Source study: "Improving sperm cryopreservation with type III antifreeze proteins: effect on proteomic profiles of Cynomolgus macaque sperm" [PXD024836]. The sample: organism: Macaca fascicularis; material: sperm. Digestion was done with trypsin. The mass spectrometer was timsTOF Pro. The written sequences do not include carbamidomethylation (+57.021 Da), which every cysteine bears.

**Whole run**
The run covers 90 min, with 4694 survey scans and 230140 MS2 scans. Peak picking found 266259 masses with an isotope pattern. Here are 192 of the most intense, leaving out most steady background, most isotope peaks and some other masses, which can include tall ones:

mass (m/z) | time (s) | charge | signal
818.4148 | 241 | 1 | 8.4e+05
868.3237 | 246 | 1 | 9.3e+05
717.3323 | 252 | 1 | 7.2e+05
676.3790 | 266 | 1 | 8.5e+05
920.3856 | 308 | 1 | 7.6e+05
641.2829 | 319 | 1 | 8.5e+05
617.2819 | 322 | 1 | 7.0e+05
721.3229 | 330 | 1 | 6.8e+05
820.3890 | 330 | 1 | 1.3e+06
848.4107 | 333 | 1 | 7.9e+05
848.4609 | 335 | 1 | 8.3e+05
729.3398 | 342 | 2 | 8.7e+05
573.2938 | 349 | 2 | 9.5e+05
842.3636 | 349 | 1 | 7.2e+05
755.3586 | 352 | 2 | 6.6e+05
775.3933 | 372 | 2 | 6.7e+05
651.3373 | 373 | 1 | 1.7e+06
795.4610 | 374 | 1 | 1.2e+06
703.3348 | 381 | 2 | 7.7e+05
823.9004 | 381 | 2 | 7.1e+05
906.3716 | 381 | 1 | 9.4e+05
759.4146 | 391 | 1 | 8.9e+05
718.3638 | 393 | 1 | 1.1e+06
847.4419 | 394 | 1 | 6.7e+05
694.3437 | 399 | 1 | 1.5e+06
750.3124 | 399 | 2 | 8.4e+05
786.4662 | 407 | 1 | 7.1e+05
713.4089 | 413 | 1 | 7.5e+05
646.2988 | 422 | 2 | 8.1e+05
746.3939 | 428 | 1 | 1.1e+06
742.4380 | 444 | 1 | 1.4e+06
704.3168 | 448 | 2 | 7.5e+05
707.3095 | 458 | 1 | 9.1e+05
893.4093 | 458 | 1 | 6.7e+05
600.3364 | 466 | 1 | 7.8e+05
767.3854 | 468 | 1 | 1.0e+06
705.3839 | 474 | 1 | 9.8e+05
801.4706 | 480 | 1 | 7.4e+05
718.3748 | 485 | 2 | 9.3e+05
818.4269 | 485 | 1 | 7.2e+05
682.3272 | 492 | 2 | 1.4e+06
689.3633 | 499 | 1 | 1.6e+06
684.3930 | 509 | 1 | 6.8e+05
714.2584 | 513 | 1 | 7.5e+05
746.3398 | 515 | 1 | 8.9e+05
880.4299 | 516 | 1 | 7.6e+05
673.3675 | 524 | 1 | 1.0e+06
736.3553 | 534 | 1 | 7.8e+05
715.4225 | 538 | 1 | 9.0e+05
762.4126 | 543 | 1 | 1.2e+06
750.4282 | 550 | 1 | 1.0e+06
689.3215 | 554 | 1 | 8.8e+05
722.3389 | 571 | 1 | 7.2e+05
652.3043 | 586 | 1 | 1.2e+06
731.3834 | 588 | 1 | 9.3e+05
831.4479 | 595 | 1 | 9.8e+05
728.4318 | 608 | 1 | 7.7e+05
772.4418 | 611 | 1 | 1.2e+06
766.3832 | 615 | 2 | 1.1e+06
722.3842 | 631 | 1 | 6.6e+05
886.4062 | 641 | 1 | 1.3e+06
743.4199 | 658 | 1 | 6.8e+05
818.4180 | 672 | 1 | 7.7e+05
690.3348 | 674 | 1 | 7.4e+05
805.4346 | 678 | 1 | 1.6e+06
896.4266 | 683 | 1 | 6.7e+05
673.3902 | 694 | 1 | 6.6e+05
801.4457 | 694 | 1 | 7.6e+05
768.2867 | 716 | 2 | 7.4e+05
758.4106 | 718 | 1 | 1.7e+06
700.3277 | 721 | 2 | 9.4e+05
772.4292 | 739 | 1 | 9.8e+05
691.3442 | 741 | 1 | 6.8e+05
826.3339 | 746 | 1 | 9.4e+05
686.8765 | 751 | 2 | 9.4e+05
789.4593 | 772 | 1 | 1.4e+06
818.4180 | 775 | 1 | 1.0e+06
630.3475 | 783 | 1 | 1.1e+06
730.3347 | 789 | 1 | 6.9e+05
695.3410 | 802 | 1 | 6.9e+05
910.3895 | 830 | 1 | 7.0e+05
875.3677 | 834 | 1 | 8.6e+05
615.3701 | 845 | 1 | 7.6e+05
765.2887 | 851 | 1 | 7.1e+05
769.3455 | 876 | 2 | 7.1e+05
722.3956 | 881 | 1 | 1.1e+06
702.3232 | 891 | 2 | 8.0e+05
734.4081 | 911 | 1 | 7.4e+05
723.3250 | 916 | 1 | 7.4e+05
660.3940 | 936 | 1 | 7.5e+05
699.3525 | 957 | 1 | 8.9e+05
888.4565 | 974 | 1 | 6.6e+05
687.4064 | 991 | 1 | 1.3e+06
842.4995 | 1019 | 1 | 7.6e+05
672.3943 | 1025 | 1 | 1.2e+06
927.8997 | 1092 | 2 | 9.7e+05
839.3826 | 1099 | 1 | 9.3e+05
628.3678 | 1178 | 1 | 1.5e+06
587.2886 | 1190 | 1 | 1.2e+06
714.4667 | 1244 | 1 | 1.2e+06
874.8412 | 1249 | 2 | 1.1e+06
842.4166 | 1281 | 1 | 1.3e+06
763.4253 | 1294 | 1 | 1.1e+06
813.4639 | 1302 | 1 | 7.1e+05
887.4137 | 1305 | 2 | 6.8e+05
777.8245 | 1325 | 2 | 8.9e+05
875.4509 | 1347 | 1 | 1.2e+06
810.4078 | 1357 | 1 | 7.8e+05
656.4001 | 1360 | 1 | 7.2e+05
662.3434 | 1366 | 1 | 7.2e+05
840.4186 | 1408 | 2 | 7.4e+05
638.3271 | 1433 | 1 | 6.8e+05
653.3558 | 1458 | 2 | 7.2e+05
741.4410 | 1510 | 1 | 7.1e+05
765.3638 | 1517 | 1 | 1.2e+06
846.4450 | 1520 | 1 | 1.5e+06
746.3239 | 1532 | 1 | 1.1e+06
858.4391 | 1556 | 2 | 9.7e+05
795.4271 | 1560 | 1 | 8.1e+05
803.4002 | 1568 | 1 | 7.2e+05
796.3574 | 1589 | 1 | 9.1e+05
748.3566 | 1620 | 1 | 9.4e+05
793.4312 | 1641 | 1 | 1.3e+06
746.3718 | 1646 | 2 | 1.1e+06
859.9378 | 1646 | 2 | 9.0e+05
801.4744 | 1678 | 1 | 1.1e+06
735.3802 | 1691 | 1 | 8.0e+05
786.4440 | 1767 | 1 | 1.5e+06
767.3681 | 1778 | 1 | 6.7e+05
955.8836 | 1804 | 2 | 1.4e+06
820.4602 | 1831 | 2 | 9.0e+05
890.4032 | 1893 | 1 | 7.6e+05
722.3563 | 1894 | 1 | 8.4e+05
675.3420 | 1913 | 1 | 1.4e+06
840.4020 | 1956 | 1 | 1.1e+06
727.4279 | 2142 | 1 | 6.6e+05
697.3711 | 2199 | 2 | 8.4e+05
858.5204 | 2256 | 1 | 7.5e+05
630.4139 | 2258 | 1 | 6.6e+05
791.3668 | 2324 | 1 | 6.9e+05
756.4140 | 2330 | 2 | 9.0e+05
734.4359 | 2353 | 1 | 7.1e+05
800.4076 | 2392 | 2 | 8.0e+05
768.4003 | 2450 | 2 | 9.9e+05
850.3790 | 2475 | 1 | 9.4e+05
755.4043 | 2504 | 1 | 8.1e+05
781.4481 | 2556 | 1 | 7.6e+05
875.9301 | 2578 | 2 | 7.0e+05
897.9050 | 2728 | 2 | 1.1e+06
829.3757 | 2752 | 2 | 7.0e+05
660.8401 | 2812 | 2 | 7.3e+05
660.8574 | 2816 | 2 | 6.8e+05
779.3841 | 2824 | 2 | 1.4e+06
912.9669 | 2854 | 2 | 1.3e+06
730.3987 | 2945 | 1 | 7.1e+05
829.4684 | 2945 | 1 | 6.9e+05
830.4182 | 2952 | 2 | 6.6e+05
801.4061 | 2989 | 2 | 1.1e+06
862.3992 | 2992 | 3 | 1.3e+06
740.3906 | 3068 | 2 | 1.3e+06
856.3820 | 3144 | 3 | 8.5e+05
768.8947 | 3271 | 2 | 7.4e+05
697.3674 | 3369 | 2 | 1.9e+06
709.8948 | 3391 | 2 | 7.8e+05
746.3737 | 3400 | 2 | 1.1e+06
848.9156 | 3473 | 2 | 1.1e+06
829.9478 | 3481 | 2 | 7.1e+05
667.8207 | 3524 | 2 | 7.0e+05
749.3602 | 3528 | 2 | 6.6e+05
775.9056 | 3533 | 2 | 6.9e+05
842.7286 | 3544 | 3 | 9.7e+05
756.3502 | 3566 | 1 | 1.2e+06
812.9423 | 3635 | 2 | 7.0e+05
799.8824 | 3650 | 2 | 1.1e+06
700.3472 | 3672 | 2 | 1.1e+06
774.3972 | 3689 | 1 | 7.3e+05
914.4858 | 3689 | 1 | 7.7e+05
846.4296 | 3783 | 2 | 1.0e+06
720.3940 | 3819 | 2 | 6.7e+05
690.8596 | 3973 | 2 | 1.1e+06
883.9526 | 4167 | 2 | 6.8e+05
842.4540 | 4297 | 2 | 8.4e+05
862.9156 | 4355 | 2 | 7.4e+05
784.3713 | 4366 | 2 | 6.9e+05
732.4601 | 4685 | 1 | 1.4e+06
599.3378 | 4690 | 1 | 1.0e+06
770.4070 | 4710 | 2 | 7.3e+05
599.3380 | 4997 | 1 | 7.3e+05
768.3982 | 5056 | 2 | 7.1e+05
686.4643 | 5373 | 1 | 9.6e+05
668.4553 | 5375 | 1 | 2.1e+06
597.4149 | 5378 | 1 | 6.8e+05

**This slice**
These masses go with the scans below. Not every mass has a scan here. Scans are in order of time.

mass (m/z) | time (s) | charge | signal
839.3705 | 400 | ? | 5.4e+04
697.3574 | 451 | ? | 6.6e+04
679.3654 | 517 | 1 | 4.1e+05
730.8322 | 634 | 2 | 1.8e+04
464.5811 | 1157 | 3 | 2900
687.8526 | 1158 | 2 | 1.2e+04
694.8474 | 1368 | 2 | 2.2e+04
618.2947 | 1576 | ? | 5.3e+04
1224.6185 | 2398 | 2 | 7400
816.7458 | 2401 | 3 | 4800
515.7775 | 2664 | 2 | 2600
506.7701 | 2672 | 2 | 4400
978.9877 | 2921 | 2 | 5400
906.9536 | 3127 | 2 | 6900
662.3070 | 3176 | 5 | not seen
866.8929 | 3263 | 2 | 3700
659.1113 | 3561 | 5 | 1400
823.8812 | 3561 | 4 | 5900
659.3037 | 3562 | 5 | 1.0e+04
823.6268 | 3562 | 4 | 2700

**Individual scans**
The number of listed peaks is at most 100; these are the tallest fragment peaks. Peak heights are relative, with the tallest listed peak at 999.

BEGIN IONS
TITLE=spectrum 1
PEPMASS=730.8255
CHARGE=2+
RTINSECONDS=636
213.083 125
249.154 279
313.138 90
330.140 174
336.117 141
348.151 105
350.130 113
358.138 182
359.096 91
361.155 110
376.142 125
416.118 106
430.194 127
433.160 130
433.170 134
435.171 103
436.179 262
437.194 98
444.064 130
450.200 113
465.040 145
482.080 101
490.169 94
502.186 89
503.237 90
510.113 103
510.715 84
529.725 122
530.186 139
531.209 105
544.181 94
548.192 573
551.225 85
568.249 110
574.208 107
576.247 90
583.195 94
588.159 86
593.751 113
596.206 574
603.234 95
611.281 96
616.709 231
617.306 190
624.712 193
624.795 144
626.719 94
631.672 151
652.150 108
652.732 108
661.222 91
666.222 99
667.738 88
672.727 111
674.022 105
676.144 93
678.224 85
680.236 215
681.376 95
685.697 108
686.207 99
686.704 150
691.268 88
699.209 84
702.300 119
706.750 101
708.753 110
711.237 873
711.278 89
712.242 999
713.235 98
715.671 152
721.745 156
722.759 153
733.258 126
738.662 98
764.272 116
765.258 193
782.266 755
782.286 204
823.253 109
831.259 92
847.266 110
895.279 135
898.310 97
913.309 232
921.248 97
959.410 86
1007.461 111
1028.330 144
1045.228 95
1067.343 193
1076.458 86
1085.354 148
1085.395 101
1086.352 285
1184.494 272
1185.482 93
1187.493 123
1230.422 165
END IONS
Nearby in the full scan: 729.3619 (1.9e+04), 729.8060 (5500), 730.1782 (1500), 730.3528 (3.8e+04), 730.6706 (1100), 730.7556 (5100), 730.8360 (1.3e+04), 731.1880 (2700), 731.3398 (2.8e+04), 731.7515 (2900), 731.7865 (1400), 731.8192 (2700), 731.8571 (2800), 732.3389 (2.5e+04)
Peptide call: none found

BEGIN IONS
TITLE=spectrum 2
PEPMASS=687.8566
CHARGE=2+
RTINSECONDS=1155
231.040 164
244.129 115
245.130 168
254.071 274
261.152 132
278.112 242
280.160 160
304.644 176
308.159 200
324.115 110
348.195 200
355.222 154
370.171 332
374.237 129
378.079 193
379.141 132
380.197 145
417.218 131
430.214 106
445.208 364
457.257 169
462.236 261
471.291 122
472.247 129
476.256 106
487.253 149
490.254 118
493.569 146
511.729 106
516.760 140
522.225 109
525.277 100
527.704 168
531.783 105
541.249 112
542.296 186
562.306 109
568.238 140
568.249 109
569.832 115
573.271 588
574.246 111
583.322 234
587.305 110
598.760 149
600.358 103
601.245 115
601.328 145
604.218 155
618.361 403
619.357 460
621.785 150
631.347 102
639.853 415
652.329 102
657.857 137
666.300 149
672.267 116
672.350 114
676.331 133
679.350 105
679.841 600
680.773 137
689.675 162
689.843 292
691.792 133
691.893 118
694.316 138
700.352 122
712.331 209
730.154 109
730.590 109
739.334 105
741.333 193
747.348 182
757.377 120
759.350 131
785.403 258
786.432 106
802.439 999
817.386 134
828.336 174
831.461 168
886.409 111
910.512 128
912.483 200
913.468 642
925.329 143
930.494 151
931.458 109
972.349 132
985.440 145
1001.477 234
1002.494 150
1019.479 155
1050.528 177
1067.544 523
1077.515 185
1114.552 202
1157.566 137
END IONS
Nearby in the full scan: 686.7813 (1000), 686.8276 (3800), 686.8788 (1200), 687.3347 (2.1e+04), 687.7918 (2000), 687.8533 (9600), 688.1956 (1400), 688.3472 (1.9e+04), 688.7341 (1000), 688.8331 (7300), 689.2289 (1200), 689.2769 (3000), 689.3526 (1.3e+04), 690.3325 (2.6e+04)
Peptide call: N(-17.03)PLHQPSPFLNK
Confidence in the match: 0.70
Fragment ions:
y2-NH3: 244.129
y2: 261.152
a3: 280.160
b3: 308.159
b7-H2O 2+: 370.171
y3: 374.237
a4: 417.218
b4: 445.208
internal PLHQ: 476.256
y9-H2O 2+: 525.277
internal PSPFL: 542.296
b5: 573.271
y5-NH3: 601.328
y5: 618.361
b6-H2O: 652.329
prec-NH3 2+: 679.350
b7-H2O: 739.334
y7-NH3: 785.403
y7: 802.439
y8-H2O: 912.483
y8-NH3: 913.468
y8: 930.494
b9: 1001.477
y9-NH3: 1050.528
y9: 1067.544
b10: 1114.552

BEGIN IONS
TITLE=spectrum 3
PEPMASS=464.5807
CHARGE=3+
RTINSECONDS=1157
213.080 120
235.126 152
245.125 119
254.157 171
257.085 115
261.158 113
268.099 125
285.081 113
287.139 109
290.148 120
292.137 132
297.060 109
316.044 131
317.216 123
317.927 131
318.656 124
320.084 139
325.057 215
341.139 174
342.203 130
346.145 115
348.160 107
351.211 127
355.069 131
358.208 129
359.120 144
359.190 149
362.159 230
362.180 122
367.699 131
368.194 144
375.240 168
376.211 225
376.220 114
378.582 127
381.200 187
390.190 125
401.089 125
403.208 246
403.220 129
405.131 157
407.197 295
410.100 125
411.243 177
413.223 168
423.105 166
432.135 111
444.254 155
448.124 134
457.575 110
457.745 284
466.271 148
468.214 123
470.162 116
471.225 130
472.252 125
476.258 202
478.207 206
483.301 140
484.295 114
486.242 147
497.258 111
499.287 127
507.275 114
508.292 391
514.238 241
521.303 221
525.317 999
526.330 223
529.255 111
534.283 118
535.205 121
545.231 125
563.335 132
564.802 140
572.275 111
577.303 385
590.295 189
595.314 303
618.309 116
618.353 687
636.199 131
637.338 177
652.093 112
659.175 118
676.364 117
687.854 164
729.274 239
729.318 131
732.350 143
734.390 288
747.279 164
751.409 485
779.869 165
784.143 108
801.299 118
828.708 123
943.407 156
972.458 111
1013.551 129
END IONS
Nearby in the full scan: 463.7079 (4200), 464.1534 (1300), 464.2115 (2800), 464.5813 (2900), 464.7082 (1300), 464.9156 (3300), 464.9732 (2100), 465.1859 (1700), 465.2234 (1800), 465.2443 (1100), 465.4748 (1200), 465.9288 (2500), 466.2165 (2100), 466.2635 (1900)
Peptide call: NPLHQPSPFLNK
Confidence in the match: 0.90
Fragment ions:
y2: 261.158
b5-NH3 2+: 287.139
y4: 521.303
y9 2+: 534.283
b5: 590.295
y5: 618.353

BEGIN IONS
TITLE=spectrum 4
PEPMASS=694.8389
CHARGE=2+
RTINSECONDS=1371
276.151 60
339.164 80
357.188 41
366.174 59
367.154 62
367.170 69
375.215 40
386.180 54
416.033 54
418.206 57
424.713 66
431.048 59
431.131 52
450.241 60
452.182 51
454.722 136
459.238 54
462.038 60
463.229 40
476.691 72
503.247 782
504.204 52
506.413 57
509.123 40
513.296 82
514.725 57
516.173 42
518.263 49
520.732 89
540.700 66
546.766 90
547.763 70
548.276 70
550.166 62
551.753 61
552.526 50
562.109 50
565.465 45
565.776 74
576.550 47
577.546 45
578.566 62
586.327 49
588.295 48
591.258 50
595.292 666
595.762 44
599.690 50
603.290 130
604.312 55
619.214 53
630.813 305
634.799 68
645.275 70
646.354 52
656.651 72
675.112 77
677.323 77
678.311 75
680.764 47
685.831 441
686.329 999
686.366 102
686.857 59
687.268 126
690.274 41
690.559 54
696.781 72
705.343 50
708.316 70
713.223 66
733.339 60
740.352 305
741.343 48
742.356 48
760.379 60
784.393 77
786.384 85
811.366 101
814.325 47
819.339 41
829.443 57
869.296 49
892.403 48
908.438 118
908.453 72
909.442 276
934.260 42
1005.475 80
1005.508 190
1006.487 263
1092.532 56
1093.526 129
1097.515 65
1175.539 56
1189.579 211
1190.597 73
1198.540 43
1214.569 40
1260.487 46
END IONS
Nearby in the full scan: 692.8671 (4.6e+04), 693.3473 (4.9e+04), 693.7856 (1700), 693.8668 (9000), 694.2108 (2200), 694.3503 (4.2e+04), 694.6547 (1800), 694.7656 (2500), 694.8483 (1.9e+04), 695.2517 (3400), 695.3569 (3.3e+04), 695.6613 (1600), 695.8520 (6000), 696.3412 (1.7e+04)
Peptide call: QAPSPPAHSGFHR
Confidence in the match: 0.99
Fragment ions:
b4-H2O: 366.174
b4-NH3: 367.154
y8 2+: 454.722
y3: 459.238
b5-H2O: 463.229
y9 2+: 503.247
y10 2+: 546.766
y11 2+: 595.292
y5: 603.290
y12 2+: 630.813
prec-H2O 2+: 685.831
prec-NH3 2+: 686.329
y6: 740.352
b8: 786.384
y8: 908.453
y9: 1005.508
y10: 1092.532
y11: 1189.579
b12: 1214.569

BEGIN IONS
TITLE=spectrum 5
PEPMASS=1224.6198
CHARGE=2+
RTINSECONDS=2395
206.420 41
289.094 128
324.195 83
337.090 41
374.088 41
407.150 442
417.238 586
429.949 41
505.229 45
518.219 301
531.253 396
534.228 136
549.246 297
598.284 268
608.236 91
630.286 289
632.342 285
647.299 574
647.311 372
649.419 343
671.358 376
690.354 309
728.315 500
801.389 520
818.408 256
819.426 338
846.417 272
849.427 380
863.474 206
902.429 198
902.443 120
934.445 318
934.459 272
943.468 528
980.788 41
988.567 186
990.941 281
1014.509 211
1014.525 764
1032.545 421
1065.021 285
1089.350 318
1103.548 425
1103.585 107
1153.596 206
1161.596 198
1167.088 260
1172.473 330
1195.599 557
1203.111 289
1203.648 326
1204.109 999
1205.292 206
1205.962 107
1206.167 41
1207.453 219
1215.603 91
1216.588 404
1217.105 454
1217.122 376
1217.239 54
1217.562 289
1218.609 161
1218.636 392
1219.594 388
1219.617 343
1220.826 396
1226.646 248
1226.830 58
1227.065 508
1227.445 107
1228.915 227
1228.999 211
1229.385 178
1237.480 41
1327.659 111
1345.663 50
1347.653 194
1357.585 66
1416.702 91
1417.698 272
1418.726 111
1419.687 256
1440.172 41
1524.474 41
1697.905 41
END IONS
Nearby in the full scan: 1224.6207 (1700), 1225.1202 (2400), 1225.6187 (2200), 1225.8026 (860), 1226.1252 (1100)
Peptide call: no reliable match

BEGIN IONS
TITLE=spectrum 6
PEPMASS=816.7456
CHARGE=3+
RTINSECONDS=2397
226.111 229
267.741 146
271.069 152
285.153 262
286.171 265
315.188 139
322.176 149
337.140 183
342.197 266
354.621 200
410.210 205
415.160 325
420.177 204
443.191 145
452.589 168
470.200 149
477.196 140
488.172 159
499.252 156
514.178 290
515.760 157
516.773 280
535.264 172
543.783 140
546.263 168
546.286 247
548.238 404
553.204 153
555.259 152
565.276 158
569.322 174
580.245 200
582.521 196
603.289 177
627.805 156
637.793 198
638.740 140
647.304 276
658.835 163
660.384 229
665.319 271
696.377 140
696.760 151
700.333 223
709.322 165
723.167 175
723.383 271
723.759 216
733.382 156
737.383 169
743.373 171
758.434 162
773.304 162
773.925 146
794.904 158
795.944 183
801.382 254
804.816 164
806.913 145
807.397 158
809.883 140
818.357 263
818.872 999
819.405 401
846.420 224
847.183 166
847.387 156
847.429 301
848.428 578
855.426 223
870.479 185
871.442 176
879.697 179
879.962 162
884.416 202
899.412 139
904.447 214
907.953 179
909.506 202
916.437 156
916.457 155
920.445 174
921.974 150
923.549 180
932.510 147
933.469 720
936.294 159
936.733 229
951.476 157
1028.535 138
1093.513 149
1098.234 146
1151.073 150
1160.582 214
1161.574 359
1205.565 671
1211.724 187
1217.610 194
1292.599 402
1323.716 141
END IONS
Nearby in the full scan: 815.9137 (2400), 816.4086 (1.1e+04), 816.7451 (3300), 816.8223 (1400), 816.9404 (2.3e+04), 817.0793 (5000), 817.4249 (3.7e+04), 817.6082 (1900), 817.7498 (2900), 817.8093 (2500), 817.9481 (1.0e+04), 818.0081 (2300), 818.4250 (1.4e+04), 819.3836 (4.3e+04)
Peptide call: AAYNQVK(+43.01)TIAQGNLSNTDVQAAK
Confidence in the match: 0.40
Fragment ions:
b4: 420.177
b9 2+: 516.773
b10-NH3 2+: 543.783
b5: 548.238
b6: 647.304
y14-NH3 2+: 700.333
b7-NH3: 801.382
y16-H2O 2+: 806.913
y16-NH3 2+: 807.397
y8: 846.420
y9-NH3: 916.437
y9: 933.469
y10-H2O: 1028.535
y11: 1160.582
y12: 1217.610

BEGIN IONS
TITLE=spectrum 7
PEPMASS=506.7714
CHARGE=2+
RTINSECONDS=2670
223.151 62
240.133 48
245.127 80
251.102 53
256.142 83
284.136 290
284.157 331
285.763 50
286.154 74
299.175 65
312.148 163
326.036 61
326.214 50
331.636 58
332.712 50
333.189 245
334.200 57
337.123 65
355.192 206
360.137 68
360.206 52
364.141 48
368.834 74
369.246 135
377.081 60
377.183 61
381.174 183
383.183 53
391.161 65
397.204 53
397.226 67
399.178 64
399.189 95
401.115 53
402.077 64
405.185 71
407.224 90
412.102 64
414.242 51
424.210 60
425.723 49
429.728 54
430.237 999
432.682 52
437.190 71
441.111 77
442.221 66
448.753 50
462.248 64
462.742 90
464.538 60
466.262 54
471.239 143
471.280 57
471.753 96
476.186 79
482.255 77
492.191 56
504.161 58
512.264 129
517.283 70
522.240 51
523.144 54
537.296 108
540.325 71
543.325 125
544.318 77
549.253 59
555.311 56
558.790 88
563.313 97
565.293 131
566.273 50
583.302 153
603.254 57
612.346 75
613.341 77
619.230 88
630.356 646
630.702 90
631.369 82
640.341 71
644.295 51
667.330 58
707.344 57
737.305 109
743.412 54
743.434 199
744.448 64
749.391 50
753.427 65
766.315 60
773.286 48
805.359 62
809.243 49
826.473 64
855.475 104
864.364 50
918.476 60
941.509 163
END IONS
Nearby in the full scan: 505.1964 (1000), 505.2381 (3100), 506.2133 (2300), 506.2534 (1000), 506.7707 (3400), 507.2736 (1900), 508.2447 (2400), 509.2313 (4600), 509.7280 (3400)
Peptide call: ADT(-18.01)LSLPWK
Confidence in the match: 0.70
Other contenders: AD(-18.01)TLSLPWK (0.15)
Fragment ions for the first candidate:
internal T(-18.01)LS: 284.157
y2: 333.189
a4: 355.192
b4: 383.183
y3: 430.237
y8-H2O 2+: 462.248
y8-NH3 2+: 462.742
y4: 543.325
a6: 555.311
b6-H2O: 565.293
b6: 583.302
y5-H2O: 612.346
y5: 630.356
y6: 743.434
y7: 826.473
y8: 941.509

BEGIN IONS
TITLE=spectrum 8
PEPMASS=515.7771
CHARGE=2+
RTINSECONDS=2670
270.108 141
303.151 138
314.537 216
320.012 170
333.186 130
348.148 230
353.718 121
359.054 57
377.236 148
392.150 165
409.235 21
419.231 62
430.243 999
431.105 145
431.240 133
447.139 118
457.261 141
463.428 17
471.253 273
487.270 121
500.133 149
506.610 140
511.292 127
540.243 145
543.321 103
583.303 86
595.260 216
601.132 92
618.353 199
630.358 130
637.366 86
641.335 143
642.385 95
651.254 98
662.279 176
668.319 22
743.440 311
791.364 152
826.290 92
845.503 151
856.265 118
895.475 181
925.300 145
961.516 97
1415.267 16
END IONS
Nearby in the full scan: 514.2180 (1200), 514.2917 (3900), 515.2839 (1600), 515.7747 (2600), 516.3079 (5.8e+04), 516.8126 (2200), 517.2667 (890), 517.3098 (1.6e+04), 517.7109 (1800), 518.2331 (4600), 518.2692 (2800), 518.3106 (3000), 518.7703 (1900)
Peptide call: ADTLSLPWK
Confidence in the match: 0.99
Fragment ions:
b3-H2O: 270.108
y2: 333.186
y3: 430.243
y8-H2O 2+: 471.253
y4: 543.321
b6-H2O: 583.303
y5: 630.358
y6: 743.440

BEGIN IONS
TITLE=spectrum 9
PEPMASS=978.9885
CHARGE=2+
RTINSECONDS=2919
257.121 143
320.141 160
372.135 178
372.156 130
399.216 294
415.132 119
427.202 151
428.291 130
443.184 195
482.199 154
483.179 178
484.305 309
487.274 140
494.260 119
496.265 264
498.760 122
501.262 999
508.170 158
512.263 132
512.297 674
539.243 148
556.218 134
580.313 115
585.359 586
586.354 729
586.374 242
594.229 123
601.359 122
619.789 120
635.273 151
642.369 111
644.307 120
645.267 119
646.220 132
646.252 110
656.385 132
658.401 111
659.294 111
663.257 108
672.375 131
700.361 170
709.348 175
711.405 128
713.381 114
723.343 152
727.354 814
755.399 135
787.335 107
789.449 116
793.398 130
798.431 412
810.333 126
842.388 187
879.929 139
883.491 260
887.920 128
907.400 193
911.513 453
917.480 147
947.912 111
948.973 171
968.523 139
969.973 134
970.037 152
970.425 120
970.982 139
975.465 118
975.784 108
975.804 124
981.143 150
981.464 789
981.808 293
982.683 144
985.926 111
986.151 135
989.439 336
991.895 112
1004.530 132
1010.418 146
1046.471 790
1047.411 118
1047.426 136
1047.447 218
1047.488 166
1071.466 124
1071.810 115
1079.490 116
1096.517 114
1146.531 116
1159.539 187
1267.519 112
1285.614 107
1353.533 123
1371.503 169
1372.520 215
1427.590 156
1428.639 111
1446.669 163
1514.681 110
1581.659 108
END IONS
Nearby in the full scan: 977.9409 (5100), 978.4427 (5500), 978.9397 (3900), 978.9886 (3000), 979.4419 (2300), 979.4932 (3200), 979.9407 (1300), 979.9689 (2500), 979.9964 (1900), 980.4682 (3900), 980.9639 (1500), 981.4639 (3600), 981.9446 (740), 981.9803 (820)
Peptide call: VVAELTGQIGFDPEPQEK
Confidence in the match: 0.99
Fragment ions:
b4: 399.216
a5: 484.305
y4: 501.262
b5: 512.297
y11 2+: 644.307
y6-H2O: 709.348
y13 2+: 723.343
y6: 727.354
b8: 798.431
y7: 842.388
y16 2+: 879.929
b9: 911.513
b10: 968.523
prec-H2O 2+: 969.973
y8: 989.439
y9: 1046.471
y10: 1159.539
y13-NH3: 1428.639
Probably mixed in: AANDAGYFNDEMAPIEVK/2 at m/z 977.94, with b3 257.121, b5 443.184, y5 585.359, b8 810.333

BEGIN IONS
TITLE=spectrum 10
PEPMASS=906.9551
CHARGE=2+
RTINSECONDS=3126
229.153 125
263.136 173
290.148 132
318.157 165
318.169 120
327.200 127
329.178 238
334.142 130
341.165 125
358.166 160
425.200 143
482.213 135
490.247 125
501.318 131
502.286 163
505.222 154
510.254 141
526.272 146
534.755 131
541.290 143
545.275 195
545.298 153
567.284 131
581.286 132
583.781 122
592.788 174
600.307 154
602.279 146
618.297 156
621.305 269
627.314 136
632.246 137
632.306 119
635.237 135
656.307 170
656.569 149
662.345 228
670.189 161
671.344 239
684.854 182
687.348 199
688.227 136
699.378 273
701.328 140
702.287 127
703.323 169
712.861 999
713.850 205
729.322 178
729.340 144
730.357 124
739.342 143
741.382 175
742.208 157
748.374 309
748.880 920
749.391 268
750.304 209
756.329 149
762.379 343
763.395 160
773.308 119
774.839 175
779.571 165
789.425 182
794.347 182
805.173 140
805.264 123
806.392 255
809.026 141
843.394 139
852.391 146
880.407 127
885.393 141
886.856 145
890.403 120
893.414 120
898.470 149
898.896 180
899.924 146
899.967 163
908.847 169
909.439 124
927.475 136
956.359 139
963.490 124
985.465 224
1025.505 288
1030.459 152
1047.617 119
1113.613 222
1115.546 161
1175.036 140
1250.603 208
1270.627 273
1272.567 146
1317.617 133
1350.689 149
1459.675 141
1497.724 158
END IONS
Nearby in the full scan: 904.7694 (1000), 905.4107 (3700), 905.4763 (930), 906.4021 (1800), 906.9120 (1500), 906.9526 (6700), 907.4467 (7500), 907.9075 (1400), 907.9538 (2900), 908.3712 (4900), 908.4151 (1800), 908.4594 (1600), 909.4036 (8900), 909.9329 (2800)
Peptide call: no confident match

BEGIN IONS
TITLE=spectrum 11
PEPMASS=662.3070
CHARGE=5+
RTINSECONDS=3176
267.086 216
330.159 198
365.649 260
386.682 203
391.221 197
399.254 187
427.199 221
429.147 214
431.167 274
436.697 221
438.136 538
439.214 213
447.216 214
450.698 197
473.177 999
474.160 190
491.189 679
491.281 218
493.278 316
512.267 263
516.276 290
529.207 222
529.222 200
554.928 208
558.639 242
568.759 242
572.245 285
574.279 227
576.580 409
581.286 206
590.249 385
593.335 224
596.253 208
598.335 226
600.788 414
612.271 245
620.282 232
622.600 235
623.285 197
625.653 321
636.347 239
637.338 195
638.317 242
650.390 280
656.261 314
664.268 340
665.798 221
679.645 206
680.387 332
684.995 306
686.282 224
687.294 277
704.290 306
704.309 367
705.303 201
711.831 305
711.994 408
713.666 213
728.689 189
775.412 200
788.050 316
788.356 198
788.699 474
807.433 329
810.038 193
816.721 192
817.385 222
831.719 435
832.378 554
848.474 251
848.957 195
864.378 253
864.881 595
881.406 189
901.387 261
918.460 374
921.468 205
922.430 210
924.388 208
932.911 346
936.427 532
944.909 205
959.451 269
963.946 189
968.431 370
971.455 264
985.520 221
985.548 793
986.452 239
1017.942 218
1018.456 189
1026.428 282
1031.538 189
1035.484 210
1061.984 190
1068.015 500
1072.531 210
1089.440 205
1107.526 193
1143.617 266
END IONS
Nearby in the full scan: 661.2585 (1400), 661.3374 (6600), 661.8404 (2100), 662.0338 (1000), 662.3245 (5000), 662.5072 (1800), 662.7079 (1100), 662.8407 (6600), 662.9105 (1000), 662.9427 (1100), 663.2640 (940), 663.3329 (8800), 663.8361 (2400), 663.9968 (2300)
Peptide call: QCTTVNLEDLVVAHHEMGHIQYFM(+15.99)QYK
Confidence in the match: 0.60
Other contenders: QCTTVNLEDLVVAHHEM(+15.99)GHIQYFMQYK (0.30)
Fragment ions for the first candidate:
b4-H2O: 473.177
b4-NH3: 474.160
b4: 491.189
b5-H2O: 572.245
y13 3+: 576.580
b5: 590.249
b6-H2O: 686.282
b6: 704.309
y17 3+: 711.994
y19 3+: 788.050
b7: 817.385
y13-CH4SO 2+: 832.378
y13 2+: 864.378
y14-NH3 2+: 924.388
y14 2+: 932.911
y15-CH4SO 2+: 936.427
y7-CH4SO: 959.451
y15 2+: 968.431

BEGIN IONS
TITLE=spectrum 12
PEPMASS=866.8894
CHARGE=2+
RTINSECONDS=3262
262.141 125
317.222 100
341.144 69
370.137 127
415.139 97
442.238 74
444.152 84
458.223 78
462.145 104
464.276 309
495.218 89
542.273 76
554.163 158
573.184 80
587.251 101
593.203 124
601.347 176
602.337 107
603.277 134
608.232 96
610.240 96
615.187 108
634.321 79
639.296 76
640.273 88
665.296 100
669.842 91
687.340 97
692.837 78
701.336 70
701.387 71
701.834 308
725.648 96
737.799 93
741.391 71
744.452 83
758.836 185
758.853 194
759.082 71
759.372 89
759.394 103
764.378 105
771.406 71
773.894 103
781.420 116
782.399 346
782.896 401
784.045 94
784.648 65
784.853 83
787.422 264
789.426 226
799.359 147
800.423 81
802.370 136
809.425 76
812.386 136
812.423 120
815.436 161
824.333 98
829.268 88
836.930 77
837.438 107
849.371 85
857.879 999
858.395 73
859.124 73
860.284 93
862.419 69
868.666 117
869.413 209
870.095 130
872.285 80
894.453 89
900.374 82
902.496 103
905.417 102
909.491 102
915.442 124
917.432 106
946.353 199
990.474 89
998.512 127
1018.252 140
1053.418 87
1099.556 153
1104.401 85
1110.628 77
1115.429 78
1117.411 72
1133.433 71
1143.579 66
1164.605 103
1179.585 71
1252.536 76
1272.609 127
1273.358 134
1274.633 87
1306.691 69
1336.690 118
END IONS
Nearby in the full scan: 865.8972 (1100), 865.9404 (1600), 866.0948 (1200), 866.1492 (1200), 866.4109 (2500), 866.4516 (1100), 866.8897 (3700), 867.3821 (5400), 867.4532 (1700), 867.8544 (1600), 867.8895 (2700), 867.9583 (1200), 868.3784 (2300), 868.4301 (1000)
Peptide call: ESN(+0.98)EEEQVWHFLGK
Confidence in the match: 0.70
Fragment ions:
y3: 317.222
y5: 601.347
y11-NH3 2+: 692.837
y11 2+: 701.336
y12 2+: 758.853
y6: 787.422
y13 2+: 802.370
b7-H2O: 829.268
prec-H2O 2+: 857.879
prec-NH3 2+: 858.395
b8: 946.353
b9-NH3: 1115.429
y9: 1143.579

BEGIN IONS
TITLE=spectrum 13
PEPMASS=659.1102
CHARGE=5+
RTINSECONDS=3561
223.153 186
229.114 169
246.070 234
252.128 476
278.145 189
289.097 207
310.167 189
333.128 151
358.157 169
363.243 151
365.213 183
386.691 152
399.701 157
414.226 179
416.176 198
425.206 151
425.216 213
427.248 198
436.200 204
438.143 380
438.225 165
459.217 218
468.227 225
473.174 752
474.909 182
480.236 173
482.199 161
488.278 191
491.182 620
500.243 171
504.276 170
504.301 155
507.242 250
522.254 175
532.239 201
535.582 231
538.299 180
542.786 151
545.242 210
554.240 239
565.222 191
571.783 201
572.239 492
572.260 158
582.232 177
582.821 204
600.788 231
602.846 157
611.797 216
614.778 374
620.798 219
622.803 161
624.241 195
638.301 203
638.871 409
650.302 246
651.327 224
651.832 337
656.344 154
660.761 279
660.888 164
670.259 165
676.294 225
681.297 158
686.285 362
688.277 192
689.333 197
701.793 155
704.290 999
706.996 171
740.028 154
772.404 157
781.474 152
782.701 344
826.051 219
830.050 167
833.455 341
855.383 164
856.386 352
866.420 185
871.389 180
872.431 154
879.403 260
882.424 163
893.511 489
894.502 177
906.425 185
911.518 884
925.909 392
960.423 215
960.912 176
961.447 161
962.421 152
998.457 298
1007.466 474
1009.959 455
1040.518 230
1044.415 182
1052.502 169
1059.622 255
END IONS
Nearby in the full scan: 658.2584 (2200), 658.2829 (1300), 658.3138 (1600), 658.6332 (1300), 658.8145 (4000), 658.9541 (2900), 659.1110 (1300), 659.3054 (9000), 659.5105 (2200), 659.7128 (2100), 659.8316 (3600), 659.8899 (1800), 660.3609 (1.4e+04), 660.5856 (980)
Peptide call: QCTTVNLEDLVVAHHEMGHIQYFMQYK
Confidence in the match: 0.90
Fragment ions:
b2: 289.097
y2: 310.167
internal LED: 358.157
internal DLVV: 427.248
y3: 438.225
b4-H2O: 473.174
b4: 491.182
b5-H2O: 572.260
y9-NH3 2+: 620.798
b6-H2O: 686.285
b6: 704.290
y19 3+: 782.701
y13 2+: 856.386
y6: 879.403
y15 2+: 960.423
y7: 1007.466
y16 2+: 1009.959
b9-NH3: 1044.415

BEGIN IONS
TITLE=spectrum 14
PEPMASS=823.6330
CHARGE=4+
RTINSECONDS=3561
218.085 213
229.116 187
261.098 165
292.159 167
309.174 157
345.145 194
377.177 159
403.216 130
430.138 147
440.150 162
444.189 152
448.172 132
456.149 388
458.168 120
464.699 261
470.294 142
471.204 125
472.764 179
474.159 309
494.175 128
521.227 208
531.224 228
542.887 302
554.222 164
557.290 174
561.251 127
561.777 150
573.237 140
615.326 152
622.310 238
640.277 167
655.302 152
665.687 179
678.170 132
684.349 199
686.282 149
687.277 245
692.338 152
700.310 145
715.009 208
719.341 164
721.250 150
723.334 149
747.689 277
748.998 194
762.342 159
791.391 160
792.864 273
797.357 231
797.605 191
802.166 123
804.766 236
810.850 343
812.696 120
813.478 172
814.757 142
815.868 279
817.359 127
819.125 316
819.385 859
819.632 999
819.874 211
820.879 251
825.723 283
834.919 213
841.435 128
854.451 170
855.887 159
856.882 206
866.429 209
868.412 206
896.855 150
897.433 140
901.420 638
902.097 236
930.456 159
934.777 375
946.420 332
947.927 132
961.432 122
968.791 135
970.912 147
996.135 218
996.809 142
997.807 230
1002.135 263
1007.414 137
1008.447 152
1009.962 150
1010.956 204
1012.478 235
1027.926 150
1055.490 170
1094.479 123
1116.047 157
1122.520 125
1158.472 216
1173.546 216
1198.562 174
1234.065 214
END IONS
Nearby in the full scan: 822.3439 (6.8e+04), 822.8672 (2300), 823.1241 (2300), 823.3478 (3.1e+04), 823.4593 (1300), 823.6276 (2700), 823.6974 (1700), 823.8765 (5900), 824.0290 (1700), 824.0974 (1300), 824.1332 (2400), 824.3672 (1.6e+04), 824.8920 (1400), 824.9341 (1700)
Peptide call: QCTTVNLEDLVVAHHEMGHIQYFMQYK
Confidence in the match: 0.60
Fragment ions:
a2: 261.098
b4-NH3: 474.159
b5-NH3: 573.237
b6-H2O: 686.282
b6-NH3: 687.277
y11 2+: 723.334
prec-H2O 4+: 819.125
prec-NH3 4+: 819.385
prec-NH3 4+ iso1: 819.632
y20 3+: 825.723
y22 3+: 901.420
b8: 946.420
y16 2+: 1009.962
y18 2+: 1116.047
y19 2+: 1173.546
b21-NH3 2+: 1198.562

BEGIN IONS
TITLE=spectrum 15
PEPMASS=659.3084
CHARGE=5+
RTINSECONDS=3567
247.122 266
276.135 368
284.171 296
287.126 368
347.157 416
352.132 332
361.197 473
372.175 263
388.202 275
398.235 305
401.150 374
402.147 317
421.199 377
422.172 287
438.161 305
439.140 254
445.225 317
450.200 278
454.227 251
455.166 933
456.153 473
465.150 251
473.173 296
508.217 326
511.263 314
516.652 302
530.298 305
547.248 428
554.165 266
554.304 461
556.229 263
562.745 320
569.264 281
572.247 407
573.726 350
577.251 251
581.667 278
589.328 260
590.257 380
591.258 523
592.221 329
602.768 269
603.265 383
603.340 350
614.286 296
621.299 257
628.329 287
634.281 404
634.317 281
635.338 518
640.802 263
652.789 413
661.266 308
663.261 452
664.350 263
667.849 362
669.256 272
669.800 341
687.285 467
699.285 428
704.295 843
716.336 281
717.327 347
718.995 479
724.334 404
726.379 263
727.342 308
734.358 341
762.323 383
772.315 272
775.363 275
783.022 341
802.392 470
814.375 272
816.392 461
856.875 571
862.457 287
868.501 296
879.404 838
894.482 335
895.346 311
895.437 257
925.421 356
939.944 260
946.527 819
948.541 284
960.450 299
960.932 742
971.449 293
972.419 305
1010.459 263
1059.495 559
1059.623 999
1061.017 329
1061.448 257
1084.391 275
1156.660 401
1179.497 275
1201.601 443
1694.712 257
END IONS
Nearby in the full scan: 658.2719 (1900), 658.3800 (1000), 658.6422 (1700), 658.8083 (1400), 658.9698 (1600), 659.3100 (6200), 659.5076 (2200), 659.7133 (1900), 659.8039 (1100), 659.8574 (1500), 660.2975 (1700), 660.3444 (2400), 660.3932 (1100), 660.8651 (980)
Peptide call: QCTTVNLEDLVVAHHEMGHIQYFMQYK via the M+1 peak
Confidence in the match: 0.55
Other contenders: QCTTVNLEDLVVAHHEMGHIQ(+0.98)YFMQYK (0.35)
Fragment ions for the first candidate:
y3-NH3: 421.199
b4-H2O: 473.173
y4: 569.264
b5-H2O: 572.247
b5: 590.257
b5 iso1: 591.258
b6: 704.295
y5: 716.336
y6: 879.404
y17 2+: 1059.495
b9: 1061.448
y13-NH3: 1694.712

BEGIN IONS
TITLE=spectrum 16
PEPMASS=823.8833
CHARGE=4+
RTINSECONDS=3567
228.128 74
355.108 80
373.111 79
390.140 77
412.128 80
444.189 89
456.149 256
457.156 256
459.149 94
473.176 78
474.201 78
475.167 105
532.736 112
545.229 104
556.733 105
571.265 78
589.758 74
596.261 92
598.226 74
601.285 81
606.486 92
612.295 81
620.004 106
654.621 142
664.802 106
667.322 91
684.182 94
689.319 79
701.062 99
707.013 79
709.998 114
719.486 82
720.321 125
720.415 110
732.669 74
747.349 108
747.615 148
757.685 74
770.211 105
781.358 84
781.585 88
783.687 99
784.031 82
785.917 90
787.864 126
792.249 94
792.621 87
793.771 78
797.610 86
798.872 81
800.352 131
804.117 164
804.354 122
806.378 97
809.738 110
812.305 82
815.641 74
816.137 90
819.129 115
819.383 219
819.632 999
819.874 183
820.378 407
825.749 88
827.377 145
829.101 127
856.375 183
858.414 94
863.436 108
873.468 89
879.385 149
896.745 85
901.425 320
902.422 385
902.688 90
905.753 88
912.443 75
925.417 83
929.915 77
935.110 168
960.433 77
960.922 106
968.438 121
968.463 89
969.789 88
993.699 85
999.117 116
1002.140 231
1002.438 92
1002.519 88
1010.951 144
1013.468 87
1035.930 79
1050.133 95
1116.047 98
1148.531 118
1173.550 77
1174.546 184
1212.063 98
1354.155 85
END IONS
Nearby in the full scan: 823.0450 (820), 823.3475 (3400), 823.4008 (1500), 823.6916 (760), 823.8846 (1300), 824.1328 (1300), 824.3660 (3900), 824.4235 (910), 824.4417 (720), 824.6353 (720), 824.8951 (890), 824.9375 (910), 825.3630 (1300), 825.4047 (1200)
Peptide call: QCTTVNLEDLVVAHHEMGHIQYFMQYK via the M+1 peak
Confidence in the match: 0.40
Fragment ions:
b3-NH3: 373.111
b3: 390.140
b4-H2O: 473.176
y13 3+: 571.265
y12 2+: 787.864
b7-NH3: 800.352
prec-H2O 4+: 819.129
prec-NH3 4+: 819.383
prec-NH3 4+ iso1: 819.632
y13 2+: 856.375
y21 3+: 863.436
y22 3+: 901.425
y15 2+: 960.433
y18 2+: 1116.047
y19 2+: 1173.550
b10: 1174.546

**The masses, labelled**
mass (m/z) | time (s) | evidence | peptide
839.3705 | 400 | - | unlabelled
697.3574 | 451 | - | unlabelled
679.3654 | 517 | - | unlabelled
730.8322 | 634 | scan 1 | unlabelled
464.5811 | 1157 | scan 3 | NPLHQPSPFLNK
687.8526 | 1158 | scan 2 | N(-17.03)PLHQPSPFLNK (uncertain)
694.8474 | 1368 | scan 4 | QAPSPPAHSGFHR
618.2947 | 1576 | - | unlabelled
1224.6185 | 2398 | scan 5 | unlabelled
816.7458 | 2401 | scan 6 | AAYNQVK(+43.01)TIAQGNLSNTDVQAAK (only a guess)
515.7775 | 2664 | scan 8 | ADTLSLPWK
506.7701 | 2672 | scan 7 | ADT(-18.01)LSLPWK (site uncertain)
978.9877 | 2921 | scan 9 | VVAELTGQIGFDPEPQEK
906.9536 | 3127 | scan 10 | unlabelled
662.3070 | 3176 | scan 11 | QCTTVNLEDLVVAHHEMGHIQYFM(+15.99)QYK (site uncertain)
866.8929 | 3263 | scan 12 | ESN(+0.98)EEEQVWHFLGK (uncertain)
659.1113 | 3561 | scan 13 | QCTTVNLEDLVVAHHEMGHIQYFMQYK
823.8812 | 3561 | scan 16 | QCTTVNLEDLVVAHHEMGHIQYFMQYK via the M+1 peak (only a guess)
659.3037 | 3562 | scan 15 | QCTTVNLEDLVVAHHEMGHIQYFMQYK via the M+1 peak (uncertain)
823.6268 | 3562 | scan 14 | QCTTVNLEDLVVAHHEMGHIQYFMQYK (uncertain)